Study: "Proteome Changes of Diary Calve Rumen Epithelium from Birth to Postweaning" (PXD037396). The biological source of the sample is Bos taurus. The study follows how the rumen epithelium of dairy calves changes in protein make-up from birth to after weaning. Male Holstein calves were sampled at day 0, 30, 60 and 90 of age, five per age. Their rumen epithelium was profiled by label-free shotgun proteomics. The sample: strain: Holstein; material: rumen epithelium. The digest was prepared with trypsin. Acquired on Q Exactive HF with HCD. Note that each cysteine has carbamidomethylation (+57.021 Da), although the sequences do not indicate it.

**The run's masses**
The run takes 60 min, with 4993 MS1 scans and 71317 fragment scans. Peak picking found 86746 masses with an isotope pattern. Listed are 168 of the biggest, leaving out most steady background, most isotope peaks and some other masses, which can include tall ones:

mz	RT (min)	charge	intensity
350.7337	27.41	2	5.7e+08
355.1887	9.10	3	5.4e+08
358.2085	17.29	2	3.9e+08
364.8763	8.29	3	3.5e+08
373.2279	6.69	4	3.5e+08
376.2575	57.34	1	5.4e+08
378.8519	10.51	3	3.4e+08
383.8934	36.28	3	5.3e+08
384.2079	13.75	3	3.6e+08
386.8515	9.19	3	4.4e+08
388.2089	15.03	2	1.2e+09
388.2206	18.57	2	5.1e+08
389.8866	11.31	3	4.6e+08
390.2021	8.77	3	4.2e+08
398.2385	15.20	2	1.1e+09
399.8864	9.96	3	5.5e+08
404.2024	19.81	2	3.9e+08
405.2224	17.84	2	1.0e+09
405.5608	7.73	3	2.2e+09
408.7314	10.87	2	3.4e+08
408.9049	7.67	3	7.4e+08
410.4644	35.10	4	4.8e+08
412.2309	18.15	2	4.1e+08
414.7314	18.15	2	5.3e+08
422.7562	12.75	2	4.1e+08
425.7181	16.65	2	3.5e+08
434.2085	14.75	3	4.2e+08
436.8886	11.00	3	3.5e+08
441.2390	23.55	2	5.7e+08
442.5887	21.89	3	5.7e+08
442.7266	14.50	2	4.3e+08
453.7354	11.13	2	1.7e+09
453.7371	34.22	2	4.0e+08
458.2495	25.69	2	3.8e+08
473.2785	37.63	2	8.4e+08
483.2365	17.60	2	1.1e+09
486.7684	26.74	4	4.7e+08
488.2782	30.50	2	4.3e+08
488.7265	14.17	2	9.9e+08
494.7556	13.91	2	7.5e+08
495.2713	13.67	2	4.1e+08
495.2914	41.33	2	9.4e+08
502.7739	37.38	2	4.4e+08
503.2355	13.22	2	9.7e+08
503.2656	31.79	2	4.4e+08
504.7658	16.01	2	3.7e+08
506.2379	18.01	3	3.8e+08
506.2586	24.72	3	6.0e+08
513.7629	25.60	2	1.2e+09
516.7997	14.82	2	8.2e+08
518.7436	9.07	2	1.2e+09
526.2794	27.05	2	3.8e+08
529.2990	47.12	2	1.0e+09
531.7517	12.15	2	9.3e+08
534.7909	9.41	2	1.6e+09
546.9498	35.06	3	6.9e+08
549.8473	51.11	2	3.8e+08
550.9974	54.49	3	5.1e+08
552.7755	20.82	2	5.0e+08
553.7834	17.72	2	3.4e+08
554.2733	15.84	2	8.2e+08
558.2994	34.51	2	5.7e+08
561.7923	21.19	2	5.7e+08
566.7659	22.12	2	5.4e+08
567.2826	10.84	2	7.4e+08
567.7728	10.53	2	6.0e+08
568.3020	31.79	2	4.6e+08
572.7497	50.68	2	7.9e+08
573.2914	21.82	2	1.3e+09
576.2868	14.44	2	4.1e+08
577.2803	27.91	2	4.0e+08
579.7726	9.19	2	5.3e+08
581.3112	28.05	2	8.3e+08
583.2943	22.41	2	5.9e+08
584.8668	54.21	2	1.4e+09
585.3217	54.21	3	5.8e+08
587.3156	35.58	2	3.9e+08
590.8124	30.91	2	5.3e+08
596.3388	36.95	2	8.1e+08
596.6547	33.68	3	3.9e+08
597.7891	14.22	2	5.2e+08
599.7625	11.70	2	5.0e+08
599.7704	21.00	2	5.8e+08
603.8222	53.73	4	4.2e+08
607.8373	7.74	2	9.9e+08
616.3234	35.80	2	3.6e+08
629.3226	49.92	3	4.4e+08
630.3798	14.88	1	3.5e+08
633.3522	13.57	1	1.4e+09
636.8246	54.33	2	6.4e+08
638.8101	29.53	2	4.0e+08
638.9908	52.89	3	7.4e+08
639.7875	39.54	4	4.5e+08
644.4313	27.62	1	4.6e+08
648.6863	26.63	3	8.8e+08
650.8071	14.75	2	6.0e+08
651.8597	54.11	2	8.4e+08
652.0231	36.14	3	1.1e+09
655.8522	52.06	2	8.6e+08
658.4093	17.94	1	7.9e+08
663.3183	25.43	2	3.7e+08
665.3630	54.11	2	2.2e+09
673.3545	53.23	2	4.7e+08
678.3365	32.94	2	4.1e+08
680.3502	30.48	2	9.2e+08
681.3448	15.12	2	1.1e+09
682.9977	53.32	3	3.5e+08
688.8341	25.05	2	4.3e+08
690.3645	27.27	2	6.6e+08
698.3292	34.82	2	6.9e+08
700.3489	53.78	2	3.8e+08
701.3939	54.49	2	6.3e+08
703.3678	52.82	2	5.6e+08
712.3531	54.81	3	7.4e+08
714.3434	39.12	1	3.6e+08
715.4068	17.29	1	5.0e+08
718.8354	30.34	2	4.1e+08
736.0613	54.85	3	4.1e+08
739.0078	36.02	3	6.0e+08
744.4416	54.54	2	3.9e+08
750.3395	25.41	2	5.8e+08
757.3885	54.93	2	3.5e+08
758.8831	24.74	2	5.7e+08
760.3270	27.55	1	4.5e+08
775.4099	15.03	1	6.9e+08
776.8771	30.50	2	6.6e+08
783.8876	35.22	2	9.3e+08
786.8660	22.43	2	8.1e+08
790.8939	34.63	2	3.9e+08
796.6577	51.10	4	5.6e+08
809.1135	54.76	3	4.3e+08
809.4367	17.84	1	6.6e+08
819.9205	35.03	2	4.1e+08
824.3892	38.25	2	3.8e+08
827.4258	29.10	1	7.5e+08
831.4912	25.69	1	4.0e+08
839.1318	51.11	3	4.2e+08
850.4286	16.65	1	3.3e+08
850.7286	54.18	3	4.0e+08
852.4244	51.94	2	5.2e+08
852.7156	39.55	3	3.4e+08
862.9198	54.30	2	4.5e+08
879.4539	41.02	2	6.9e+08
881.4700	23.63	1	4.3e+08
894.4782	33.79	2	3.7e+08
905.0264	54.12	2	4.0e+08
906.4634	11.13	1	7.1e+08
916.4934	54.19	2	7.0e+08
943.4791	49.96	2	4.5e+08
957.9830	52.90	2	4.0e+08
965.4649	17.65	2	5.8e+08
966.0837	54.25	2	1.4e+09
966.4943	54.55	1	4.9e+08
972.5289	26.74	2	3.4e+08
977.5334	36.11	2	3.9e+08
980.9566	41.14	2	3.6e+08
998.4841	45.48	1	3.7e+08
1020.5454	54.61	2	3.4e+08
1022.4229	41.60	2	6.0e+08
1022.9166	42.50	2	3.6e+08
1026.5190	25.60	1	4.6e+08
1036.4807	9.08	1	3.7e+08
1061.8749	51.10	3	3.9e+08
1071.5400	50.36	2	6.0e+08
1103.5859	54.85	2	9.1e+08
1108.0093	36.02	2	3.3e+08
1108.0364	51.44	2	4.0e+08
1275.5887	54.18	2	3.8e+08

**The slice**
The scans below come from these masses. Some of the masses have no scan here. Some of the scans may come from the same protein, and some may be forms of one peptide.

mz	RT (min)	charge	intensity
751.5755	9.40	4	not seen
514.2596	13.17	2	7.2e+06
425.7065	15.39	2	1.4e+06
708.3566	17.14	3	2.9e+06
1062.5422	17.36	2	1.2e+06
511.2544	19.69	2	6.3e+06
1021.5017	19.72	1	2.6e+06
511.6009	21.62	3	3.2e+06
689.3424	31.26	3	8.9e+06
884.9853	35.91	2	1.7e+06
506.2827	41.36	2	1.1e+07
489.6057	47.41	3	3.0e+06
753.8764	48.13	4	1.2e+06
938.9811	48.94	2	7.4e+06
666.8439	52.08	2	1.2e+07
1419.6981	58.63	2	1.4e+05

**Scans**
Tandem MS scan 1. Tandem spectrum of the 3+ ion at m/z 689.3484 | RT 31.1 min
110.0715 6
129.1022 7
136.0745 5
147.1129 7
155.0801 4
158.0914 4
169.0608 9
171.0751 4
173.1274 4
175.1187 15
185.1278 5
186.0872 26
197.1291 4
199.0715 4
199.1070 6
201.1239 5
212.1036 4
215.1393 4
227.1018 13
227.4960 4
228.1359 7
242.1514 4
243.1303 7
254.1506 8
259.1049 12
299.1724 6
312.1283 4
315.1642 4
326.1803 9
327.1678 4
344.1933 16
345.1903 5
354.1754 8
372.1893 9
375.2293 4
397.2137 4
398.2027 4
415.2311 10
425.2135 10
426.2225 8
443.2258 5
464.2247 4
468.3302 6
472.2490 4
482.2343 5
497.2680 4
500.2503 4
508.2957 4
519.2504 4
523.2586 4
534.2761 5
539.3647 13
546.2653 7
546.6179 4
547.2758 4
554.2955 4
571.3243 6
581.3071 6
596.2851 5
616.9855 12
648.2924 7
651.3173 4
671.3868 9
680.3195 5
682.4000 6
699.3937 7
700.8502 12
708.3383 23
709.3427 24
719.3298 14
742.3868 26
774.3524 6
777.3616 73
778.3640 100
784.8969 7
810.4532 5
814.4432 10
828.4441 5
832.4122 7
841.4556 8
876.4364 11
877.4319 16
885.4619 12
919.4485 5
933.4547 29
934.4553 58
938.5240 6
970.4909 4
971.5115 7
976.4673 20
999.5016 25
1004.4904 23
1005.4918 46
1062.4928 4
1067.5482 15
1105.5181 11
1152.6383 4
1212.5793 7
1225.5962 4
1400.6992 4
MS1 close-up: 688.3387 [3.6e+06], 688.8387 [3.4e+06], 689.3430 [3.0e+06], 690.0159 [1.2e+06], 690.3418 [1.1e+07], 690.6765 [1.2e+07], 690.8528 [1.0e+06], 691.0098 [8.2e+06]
Peptide call: RVVIACEGNPEVPVHFDK
Probability: 0.90
Annotation: 110.0715 imm(H) | 129.1022 y1-H2O | 147.1129 y1 | 443.2258 b8²⁺ | 468.3302 b4 | 500.2503 b9²⁺ | 534.2761 y9²⁺ | 539.3647 b5 | 546.2653 y4 | 699.3937 b6 | 742.3868 y6 | 828.4441 b7 | 841.4556 y7 | 885.4619 b8 | 970.4909 y8 | 971.5115 a9 | 999.5016 b9 | 1067.5482 y9 | 1225.5962 b11
Likely interfering peptide: ASLEGSLAETENR (2+), giving 175.1187 y1 | 519.2504 y4 | 648.2924 y5 | 719.3298 y6 | 832.4122 y7 | 919.4485 y8 | 976.4673 y9

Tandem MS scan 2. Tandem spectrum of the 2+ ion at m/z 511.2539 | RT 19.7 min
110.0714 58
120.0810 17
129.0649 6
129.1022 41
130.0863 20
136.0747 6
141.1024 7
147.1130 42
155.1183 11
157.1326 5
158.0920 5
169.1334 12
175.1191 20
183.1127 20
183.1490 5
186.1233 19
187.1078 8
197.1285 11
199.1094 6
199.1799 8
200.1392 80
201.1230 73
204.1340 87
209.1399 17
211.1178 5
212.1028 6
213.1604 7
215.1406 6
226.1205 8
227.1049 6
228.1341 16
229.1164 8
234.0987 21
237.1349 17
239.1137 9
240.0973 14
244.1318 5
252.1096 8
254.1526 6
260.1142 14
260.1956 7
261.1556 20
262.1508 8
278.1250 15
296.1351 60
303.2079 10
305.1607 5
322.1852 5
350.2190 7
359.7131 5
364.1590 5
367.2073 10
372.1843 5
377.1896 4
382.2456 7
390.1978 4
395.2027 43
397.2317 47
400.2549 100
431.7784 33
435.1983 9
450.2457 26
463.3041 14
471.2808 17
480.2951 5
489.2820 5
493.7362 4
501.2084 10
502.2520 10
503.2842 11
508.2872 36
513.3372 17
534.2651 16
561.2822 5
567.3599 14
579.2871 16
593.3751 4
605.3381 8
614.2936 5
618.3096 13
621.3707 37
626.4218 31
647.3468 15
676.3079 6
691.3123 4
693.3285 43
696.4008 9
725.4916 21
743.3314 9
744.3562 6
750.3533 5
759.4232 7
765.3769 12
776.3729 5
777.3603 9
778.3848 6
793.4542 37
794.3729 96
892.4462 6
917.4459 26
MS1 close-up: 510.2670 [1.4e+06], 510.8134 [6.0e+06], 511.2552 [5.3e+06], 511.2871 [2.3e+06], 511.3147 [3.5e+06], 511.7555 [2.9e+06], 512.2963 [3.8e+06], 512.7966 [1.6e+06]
Peptide call: NLTNEGAFR
Probability: 0.99
Annotation: 120.0810 imm(F) | 158.0920 y1-NH3 | 175.1191 y1 | 200.1392 a2 | 228.1341 b2 | 305.1607 y2-NH3 | 322.1852 y2 | 450.2457 y4 | 502.2520 precursor-H2O²⁺ | 561.2822 y5-H2O | 579.2871 y5 | 676.3079 y6-NH3 | 693.3285 y6 | 776.3729 y7-H2O | 777.3603 y7-NH3 | 794.3729 y7

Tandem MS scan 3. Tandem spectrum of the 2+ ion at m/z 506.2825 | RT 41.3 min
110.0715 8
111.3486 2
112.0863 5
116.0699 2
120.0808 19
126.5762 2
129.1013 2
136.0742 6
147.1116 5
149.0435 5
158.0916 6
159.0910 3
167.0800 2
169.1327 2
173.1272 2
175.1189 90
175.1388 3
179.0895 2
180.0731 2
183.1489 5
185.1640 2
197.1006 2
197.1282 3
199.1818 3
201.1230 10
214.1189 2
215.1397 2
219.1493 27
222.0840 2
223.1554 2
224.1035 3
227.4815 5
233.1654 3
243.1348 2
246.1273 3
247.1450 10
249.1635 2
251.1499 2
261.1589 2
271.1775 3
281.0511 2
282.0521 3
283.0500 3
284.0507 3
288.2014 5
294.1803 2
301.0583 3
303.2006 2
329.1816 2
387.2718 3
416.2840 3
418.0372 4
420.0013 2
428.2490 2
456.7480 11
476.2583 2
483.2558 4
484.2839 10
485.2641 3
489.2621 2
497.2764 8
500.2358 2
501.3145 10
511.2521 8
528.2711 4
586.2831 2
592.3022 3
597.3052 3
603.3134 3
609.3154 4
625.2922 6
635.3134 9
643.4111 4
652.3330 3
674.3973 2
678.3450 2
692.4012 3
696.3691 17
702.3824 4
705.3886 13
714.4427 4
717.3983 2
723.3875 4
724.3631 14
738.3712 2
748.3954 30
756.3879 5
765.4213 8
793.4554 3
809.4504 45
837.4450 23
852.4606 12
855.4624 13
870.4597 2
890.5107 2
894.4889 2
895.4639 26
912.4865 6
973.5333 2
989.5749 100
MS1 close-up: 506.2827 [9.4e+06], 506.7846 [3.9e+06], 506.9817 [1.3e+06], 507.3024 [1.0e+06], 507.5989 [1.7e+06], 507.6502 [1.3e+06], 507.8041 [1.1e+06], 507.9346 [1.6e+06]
Peptide call: VFLENVIR plus a sodium ion in place of a proton (+21.982 Da), site not determined
Probability: 0.45
Alternatives: VFLENVLR, carrying a sodium ion in place of a proton (+21.982 Da) at an undetermined site (0.45)
Mass alone cannot separate the I and L versions.
Annotation for the first candidate: 112.0863 imm(R-NH3) | 120.0808 imm(F) | 158.0916 y1-NH3 | 175.1189 y1 | 214.1189 int. NV | 219.1493 a2 | 233.1654 int. FL-CO | 247.1450 b2 | 261.1589 int. FL | 271.1775 y2-NH3 | 288.2014 y2 | 387.2718 y3 | 456.7480 y7²⁺ | 483.2558 a4 | 484.2839 y4-NH3 | 497.2764 precursor-H2O²⁺ | 501.3145 y4 | 511.2521 b4 | 625.2922 b5 | 635.3134 y5-NH3 | 652.3330 y5 | 696.3691 a6 | 724.3631 b6 | 748.3954 y6-NH3 | 765.4213 y6 | 809.4504 a7 | 837.4450 b7 | 894.4889 y7-H2O | 895.4639 y7-NH3 | 912.4865 y7

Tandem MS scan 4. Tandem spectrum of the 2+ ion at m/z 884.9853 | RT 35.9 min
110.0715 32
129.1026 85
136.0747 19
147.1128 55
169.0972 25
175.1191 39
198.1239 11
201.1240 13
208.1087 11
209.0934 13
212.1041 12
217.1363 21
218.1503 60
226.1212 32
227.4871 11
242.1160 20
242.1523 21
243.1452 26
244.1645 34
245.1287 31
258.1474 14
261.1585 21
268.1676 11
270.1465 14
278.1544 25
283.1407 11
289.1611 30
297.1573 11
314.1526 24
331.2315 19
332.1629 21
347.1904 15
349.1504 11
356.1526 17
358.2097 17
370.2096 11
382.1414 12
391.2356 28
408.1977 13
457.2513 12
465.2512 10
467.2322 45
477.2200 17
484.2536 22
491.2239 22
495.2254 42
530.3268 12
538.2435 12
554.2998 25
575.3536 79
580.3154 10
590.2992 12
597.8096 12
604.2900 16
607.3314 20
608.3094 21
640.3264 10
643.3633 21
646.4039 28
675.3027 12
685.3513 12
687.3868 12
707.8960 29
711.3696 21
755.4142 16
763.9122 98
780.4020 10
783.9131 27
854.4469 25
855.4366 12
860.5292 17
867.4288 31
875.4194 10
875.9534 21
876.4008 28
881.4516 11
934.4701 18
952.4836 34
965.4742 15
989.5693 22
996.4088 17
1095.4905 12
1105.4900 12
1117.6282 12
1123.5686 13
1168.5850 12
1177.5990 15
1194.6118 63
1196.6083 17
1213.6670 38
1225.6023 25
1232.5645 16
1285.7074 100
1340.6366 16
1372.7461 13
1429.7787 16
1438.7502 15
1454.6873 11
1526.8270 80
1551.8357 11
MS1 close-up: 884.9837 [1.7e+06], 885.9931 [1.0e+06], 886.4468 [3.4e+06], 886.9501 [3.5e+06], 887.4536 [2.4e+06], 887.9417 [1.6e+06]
Peptide call: KNPGSPAQETLAPFIAK
Probability: 0.99
Annotation: 129.1026 y1-H2O | 147.1128 y1 | 201.1240 y2-NH3 | 218.1503 y2 | 226.1212 b2-NH3 | 242.1160 int. PGS | 243.1452 b2 | 297.1573 int. PAQ | 331.2315 y3 | 467.2322 b5-NH3 | 484.2536 b5 | 575.3536 y5 | 597.8096 b12²⁺ | 643.3633 y12²⁺ | 646.4039 y6 | 711.3696 b14-NH3²⁺ | 755.4142 y15-NH3²⁺ | 763.9122 y15²⁺ | 780.4020 b8 | 860.5292 y8 | 989.5693 y9 | 1117.6282 y10 | 1123.5686 b11 | 1177.5990 b12-NH3 | 1194.6118 b12 | 1285.7074 y12 | 1372.7461 y13 | 1429.7787 y14 | 1438.7502 b14 | 1526.8270 y15 | 1551.8357 b15

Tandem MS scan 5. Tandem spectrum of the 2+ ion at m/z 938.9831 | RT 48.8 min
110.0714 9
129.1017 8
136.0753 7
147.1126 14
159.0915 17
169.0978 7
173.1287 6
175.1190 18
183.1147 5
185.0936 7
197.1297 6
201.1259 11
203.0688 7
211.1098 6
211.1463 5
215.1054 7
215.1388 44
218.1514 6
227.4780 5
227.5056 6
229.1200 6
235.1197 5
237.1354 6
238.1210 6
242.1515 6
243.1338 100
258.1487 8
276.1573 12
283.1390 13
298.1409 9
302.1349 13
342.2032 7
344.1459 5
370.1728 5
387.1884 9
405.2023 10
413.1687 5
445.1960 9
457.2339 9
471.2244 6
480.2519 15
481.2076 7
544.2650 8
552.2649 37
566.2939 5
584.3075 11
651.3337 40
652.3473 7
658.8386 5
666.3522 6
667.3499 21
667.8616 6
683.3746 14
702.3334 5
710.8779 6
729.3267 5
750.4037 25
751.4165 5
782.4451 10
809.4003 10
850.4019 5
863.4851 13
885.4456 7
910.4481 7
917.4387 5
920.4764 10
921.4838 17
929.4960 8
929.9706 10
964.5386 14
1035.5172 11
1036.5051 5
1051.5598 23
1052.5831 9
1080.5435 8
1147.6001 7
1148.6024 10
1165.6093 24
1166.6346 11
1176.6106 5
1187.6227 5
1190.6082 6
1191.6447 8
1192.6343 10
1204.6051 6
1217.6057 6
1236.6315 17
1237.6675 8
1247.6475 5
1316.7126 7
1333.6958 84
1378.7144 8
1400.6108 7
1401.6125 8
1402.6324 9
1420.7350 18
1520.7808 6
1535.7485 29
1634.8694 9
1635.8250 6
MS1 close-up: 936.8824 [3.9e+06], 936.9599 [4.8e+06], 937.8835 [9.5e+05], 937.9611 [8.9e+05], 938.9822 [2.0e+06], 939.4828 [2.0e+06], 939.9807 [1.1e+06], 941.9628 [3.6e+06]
Peptide call: LEVDSPANSTLVVFEEK
Probability: 0.99
Annotation: 129.1017 y1-H2O | 147.1126 y1 | 169.0978 int. PA | 185.0936 int. SP | 211.1098 int. EV-H2O | 215.1388 a2 | 229.1200 int. EV | 243.1338 b2 | 258.1487 y2-H2O | 276.1573 y2 | 283.1390 int. PAN | 302.1349 int. VDS | 342.2032 b3 | 344.1459 int. EVD | 370.1728 int. SPAN | 387.1884 y3-H2O | 405.2023 y3 | 457.2339 b4 | 544.2650 b5 | 552.2649 y4 | 584.3075 int. PANSTL | 651.3337 y5 | 658.8386 y12-NH3²⁺ | 667.3499 y12²⁺ | 710.8779 y13²⁺ | 750.4037 y6 | 809.4003 y15-NH3²⁺ | 863.4851 y7 | 929.9706 precursor-H2O²⁺ | 964.5386 y8 | 1051.5598 y9 | 1147.6001 y10-H2O | 1148.6024 y10-NH3 | 1165.6093 y10 | 1236.6315 y11 | 1333.6958 y12 | 1420.7350 y13 | 1535.7485 y14

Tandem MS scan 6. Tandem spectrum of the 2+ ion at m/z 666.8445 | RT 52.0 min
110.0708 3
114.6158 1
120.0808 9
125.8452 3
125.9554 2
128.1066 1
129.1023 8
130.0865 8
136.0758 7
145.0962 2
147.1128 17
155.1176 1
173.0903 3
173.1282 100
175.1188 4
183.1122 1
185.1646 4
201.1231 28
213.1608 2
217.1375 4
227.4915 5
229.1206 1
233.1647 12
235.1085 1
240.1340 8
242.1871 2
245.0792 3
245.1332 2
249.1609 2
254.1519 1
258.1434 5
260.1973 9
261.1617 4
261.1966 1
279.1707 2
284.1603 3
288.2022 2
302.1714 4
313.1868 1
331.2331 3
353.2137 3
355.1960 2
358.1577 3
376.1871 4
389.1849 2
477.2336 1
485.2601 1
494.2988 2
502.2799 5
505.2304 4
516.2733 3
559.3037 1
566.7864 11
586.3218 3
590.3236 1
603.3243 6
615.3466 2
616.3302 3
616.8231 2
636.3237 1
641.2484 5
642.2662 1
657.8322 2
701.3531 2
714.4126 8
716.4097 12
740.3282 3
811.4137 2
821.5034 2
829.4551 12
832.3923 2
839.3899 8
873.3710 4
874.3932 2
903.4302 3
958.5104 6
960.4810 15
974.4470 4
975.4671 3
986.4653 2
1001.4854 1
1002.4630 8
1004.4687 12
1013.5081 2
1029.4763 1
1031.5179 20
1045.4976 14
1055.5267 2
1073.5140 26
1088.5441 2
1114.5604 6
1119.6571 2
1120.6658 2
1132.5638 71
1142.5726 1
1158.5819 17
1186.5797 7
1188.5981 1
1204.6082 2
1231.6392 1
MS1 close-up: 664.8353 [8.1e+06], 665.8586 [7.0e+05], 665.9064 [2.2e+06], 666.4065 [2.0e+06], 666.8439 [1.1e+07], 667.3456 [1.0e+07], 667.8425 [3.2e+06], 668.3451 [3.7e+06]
Peptide call: TVTAMDVVYALK with a sodium ion in place of a proton (+21.982 Da); the site is not settled
Probability: 0.90
Annotation: 129.1023 y1-H2O | 130.0865 y1-NH3 | 136.0758 imm(Y) | 145.0962 int. TA-CO | 147.1128 y1 | 173.0903 int. TA | 173.1282 a2 | 183.1122 b2-H2O | 201.1231 b2 | 235.1085 int. YA | 242.1871 y2-H2O | 260.1973 y2 | 284.1603 b3-H2O | 302.1714 b3 | 331.2331 y3 | 355.1960 b4-H2O | 494.2988 y4 | 516.2733 y9²⁺ | 566.7864 y10²⁺ | 616.3302 y11²⁺ | 641.2484 b6 | 657.8322 precursor-H2O²⁺ | 740.3282 b7 | 829.4551 y7 | 839.3899 b8 | 960.4810 y8 | 1002.4630 b9 | 1013.5081 y9-H2O | 1031.5179 y9 | 1045.4976 a10 | 1073.5140 b10 | 1114.5604 y10-H2O | 1132.5638 y10 | 1158.5819 a11 | 1186.5797 b11 | 1231.6392 y11

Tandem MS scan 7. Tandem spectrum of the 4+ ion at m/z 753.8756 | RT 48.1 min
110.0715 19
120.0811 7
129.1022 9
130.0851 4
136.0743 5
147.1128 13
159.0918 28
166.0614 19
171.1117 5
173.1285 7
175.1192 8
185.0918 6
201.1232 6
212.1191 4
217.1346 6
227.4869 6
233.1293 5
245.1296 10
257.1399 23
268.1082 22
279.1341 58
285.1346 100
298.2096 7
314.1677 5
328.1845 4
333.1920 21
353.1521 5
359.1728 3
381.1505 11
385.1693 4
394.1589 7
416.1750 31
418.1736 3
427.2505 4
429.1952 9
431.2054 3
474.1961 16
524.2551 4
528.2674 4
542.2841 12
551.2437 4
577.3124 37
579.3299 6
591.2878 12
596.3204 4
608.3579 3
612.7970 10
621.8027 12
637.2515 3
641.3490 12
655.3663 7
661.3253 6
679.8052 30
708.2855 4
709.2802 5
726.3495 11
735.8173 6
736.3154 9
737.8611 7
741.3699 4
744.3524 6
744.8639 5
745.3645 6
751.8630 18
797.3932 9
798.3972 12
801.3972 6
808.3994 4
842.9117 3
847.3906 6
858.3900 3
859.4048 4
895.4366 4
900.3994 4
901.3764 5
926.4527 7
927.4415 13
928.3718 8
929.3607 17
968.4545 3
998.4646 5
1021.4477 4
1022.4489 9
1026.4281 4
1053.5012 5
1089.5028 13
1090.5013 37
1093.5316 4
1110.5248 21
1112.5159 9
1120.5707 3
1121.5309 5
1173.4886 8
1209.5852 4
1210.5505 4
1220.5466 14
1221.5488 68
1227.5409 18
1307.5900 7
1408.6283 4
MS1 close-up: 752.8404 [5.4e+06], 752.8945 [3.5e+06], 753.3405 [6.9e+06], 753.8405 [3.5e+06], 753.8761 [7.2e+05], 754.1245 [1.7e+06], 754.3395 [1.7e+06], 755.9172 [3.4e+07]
Peptide call: HQFRPSFPASSPYVTTVGGTSFQNPFR
Probability: 0.85
Annotation: 110.0715 imm(H) | 120.0811 imm(F) | 136.0743 imm(Y) | 175.1192 y1 | 612.7970 b11-H2O²⁺ | 621.8027 b11²⁺ | 661.3253 b12-H2O²⁺ | 751.8630 b13²⁺ | 801.3972 b14²⁺ | 808.3994 y6 | 842.9117 b15-H2O²⁺ | 895.4366 y7 | 1053.5012 y9 | 1110.5248 y10 | 1121.5309 y21-H2O²⁺ | 1209.5852 y11

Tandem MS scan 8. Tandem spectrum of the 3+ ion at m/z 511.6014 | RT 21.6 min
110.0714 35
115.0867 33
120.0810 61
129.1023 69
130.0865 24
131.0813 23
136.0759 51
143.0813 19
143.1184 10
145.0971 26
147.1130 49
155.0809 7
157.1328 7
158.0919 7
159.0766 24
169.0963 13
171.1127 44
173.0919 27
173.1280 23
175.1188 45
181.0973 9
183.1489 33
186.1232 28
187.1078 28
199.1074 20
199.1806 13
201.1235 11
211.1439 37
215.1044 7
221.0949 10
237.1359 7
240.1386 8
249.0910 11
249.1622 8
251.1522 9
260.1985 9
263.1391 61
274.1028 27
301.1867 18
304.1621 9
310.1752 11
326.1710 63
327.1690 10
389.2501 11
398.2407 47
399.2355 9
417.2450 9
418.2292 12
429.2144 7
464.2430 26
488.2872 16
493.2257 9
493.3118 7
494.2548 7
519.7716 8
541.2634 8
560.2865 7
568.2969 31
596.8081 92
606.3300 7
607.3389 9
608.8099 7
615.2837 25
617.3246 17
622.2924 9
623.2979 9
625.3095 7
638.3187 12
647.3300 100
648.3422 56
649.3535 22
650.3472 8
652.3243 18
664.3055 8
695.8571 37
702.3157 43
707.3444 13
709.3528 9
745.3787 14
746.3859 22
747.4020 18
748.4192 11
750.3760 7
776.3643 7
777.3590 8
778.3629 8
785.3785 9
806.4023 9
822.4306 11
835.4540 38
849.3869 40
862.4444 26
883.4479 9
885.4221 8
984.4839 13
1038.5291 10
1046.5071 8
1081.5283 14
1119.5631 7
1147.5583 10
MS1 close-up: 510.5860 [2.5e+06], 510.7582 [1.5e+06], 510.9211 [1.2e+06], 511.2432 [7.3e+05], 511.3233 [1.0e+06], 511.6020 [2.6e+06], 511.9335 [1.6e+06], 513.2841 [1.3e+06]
Peptide call: AAPTGPPRPFSSGYK
Probability: 0.99
Annotation: 115.0867 a2 | 120.0810 imm(F) | 129.1023 y1-H2O | 130.0865 y1-NH3 | 136.0759 imm(Y) | 143.0813 b2 | 147.1130 y1 | 240.1386 b3 | 310.1752 y2 | 464.2430 y13³⁺ | 519.7716 y9²⁺ | 541.2634 y5 | 568.2969 y10²⁺ | 596.8081 y11²⁺ | 638.3187 y12-H2O²⁺ | 647.3300 y12²⁺ | 695.8571 y13²⁺ | 748.4192 b8 | 785.3785 y7 | 1038.5291 y9

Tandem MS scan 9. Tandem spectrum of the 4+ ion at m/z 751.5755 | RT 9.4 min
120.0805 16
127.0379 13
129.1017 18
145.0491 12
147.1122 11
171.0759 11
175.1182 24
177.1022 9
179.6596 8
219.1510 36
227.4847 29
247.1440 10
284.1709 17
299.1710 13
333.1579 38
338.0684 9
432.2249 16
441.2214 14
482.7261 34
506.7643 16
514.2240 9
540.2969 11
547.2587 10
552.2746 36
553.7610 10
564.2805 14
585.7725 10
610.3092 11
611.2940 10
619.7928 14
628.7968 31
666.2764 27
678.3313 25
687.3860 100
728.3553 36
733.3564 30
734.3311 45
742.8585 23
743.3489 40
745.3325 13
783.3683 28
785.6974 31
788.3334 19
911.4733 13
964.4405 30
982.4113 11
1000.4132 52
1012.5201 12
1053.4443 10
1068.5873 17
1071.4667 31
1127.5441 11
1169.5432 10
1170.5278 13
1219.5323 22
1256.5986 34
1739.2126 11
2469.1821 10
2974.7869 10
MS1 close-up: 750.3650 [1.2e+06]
Peptide call: unknown

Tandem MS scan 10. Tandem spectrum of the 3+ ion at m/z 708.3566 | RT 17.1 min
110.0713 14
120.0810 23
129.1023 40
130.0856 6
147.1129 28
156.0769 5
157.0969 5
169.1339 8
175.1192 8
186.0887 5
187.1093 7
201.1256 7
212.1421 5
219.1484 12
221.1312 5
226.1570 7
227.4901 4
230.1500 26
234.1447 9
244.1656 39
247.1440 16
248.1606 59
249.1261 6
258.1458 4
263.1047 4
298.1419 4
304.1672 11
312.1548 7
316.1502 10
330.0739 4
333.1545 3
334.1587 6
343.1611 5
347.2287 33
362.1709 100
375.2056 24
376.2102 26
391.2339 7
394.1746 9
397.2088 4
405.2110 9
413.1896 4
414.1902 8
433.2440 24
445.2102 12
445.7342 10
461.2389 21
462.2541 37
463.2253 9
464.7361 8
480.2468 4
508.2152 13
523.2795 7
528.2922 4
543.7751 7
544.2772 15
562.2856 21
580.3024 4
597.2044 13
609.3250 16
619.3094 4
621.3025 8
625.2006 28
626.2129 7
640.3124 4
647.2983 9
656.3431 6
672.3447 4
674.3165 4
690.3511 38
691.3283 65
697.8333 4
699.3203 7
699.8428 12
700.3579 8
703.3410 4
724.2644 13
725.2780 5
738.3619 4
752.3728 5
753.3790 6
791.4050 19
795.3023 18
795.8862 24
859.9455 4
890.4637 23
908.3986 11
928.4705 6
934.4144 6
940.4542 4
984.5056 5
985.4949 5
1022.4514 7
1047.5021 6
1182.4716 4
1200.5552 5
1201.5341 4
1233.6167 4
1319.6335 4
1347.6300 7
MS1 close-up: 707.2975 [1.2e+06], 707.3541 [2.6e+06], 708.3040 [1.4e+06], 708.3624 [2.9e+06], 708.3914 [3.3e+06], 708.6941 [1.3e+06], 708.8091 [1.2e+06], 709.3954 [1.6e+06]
Peptide call: GVFTKPVDSSSQPHQHFPK
Probability: 0.99
Annotation: 110.0713 imm(H) | 120.0810 imm(F) | 129.1023 a2 | 130.0856 y1-NH3 | 147.1129 y1 | 157.0969 b2 | 226.1570 y2-H2O | 244.1656 y2 | 304.1672 b3 | 312.1548 int. PVD | 391.2339 y3 | 397.2088 y6²⁺ | 405.2110 b4 | 445.7342 y7²⁺ | 528.2922 y4 | 544.2772 b11-H2O²⁺ | 640.3124 y11²⁺ | 697.8333 y12²⁺ | 738.3619 y13-H2O²⁺ | 795.8862 y14²⁺ | 890.4637 y7 | 940.4542 b17²⁺ | 1233.6167 b12

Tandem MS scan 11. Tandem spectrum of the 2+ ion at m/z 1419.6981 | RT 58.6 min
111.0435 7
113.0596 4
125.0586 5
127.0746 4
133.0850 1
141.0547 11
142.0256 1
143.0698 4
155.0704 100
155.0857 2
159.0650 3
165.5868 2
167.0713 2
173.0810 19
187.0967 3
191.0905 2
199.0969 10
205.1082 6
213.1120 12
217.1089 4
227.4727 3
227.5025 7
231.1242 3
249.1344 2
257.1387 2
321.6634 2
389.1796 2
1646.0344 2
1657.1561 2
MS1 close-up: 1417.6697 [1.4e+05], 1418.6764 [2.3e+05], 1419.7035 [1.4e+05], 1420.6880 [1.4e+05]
Peptide call: no peptide assigned

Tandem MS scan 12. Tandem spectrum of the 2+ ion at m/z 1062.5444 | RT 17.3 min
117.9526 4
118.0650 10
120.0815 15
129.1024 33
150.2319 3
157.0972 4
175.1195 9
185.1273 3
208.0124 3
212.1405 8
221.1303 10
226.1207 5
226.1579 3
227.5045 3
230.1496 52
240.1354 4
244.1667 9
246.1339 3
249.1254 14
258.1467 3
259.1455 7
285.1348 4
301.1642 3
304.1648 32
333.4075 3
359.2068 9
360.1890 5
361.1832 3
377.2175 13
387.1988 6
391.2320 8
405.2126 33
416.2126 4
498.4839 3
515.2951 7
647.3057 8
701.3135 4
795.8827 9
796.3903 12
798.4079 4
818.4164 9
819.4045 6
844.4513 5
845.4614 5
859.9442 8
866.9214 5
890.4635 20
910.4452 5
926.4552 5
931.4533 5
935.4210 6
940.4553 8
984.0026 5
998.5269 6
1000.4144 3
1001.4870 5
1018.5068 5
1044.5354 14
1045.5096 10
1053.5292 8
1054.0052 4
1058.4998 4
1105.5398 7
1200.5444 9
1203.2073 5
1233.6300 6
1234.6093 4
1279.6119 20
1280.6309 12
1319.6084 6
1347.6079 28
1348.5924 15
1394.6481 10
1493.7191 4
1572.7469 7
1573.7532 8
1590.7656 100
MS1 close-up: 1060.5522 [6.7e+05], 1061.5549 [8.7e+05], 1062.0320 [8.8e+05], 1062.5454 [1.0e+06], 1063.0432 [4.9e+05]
Peptide call: GVFTKPVDSSSQPHQHFPK with an M+1 precursor
Probability: 0.99
Annotation: 120.0815 imm(F) | 129.1024 a2 | 157.0972 b2 | 212.1405 int. TK-H2O | 221.1303 int. FT-CO | 230.1496 int. TK | 244.1667 y2 | 249.1254 int. FT | 285.1348 int. HF | 304.1648 b3 | 377.2175 a4 | 387.1988 b4-H2O | 391.2320 y3 | 405.2126 b4 | 515.2951 b5-H2O | 647.3057 int. PHQHF | 795.8827 y14²⁺ | 796.3903 y14²⁺+i | 798.4079 b15²⁺ | 844.4513 b8 | 845.4614 b8+i | 859.9442 y15²⁺ | 866.9214 b16²⁺ | 890.4635 y7 | 910.4452 y16²⁺ | 931.4533 b17-H2O²⁺ | 940.4553 b17²⁺ | 984.0026 y17²⁺ | 1001.4870 b10-NH3 | 1018.5068 b10 | 1053.5292 precursor-NH3²⁺ | 1105.5398 b11 | 1233.6300 b12 | 1279.6119 y11 | 1394.6481 y12 | 1493.7191 y13 | 1572.7469 y14-H2O | 1573.7532 y14-NH3 | 1590.7656 y14

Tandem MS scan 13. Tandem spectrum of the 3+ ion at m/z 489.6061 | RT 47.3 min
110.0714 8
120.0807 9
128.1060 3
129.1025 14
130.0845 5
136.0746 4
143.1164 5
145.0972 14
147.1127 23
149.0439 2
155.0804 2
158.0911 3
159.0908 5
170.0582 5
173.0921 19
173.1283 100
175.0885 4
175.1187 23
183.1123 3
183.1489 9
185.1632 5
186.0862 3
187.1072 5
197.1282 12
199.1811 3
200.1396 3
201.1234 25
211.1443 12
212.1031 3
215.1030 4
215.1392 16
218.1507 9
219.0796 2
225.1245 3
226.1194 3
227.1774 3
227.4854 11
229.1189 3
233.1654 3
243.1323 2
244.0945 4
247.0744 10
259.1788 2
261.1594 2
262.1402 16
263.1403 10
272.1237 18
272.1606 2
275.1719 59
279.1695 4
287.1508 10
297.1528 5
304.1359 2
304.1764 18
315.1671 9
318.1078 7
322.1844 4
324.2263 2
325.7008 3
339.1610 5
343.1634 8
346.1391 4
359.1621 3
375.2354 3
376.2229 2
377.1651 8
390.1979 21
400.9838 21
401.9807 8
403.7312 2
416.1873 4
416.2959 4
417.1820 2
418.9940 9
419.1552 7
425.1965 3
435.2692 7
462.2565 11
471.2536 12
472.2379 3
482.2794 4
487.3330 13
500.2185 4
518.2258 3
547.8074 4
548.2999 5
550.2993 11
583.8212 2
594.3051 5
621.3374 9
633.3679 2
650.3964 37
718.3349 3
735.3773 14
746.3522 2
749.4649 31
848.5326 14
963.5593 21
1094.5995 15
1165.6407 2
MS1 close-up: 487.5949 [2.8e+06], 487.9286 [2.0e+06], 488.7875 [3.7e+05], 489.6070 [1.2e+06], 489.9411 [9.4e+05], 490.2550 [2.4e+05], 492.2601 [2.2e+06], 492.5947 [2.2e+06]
Relative to scan 6, this peptide measures about 134.12 Da heavier. Recurring here: scan 6's b2. Moved by the same mass: scan 6's y7 to 963.5593 (y8 here), y8 to 1094.5995 (y9 here), y9 to 1165.6407 (y10 here).
Peptide call: TVTAMDVVYALKR
Probability: 0.99
Annotation: 136.0746 imm(Y) | 158.0911 y1-NH3 | 173.1283 a2 | 175.1187 y1 | 183.1123 b2-H2O | 200.1396 y3-NH3²⁺ | 201.1234 b2 | 272.1606 int. VTA | 325.7008 y5²⁺ | 346.1391 int. MDV | 375.2354 y6²⁺ | 416.2959 y3 | 417.1820 int. AMDV | 419.1552 int. TAMD | 482.2794 y8²⁺ | 487.3330 y4 | 547.8074 y9²⁺ | 633.3679 y5-NH3 | 650.3964 y5 | 718.3349 b7 | 749.4649 y6 | 848.5326 y7 | 963.5593 y8 | 1094.5995 y9 | 1165.6407 y10

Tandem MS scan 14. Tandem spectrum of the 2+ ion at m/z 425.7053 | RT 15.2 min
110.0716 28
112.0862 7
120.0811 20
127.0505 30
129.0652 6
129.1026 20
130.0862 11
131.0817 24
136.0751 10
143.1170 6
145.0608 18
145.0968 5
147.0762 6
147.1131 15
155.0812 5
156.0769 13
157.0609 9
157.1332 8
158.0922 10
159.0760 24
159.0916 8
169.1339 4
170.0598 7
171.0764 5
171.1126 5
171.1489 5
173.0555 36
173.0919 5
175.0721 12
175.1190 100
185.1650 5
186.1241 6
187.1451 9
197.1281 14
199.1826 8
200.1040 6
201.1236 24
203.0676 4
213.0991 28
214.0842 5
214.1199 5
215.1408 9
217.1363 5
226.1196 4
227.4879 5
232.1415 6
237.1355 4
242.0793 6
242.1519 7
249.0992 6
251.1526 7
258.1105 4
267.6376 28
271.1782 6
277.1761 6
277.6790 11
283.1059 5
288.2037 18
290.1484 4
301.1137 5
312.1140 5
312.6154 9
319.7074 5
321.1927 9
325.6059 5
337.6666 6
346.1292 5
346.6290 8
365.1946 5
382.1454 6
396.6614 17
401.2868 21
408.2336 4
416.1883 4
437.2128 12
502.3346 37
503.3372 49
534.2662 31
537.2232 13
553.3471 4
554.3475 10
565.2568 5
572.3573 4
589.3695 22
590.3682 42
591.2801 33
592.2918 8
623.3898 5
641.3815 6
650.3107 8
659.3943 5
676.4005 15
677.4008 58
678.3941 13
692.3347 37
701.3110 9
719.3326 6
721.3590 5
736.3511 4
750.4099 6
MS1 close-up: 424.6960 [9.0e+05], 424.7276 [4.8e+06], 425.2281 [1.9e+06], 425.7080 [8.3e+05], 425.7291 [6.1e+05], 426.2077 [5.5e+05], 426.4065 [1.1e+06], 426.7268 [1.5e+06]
Peptide call: SATGPFDR
Probability: 0.99
Annotation: 112.0862 imm(R-NH3) | 120.0811 imm(F) | 131.0817 a2 | 158.0922 y1-NH3 | 159.0760 b2 | 175.1190 y1 | 267.6376 y4²⁺ | 290.1484 y2 | 337.6666 y6-H2O²⁺ | 437.2128 y3 | 534.2662 y4 | 591.2801 y5 | 692.3347 y6
Likely interfering peptide: GDSSTLLR (2+), giving 173.0555 b2 | 288.2037 y2 | 401.2868 y3 | 502.3346 y4 | 589.3695 y5 | 676.4005 y6

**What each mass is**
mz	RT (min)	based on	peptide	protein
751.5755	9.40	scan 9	not assigned	-
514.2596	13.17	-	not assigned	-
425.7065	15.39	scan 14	SATGPFDR	TMOD3
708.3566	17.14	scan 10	GVFTKPVDSSSQPHQHFPK	ZNF185
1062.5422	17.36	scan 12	GVFTKPVDSSSQPHQHFPK with an M+1 precursor	ZNF185
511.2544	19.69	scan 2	NLTNEGAFR	ZNF185
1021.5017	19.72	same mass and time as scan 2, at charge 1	NLTNEGAFR	ZNF185
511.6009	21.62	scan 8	AAPTGPPRPFSSGYK	ZNF185
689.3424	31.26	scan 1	RVVIACEGNPEVPVHFDK	RNASE4
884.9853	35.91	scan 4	KNPGSPAQETLAPFIAK	ZNF185
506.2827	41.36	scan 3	VFLENVIR + a sodium ion in place of a proton (+21.982 Da) (site open) (I or L uncertain)	Histone H4 (P62803)
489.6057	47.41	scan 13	TVTAMDVVYALKR	Histone H4 (P62803)
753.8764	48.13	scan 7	HQFRPSFPASSPYVTTVGGTSFQNPFR	TPP1
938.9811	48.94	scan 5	LEVDSPANSTLVVFEEK	ZNF185
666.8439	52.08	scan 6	TVTAMDVVYALK + a sodium ion in place of a proton (+21.982 Da) (site open)	Histone H4 (P62803)
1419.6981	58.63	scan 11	not assigned	-

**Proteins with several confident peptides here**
- Scans 2, 4, 5, 8, 10 and 12: 5 peptides of Zinc finger protein 185 with LIM domain (ZNF185, A0A3Q1MPD6). These scans cover residues 93-111, 125-139, 202-218, 292-300 and 460-476 of its 687 residues.
- Scans 3, 6 and 13: 3 peptides of Histone H4 (P62803). These scans cover residues 61-68 and 81-93 of its 103 residues.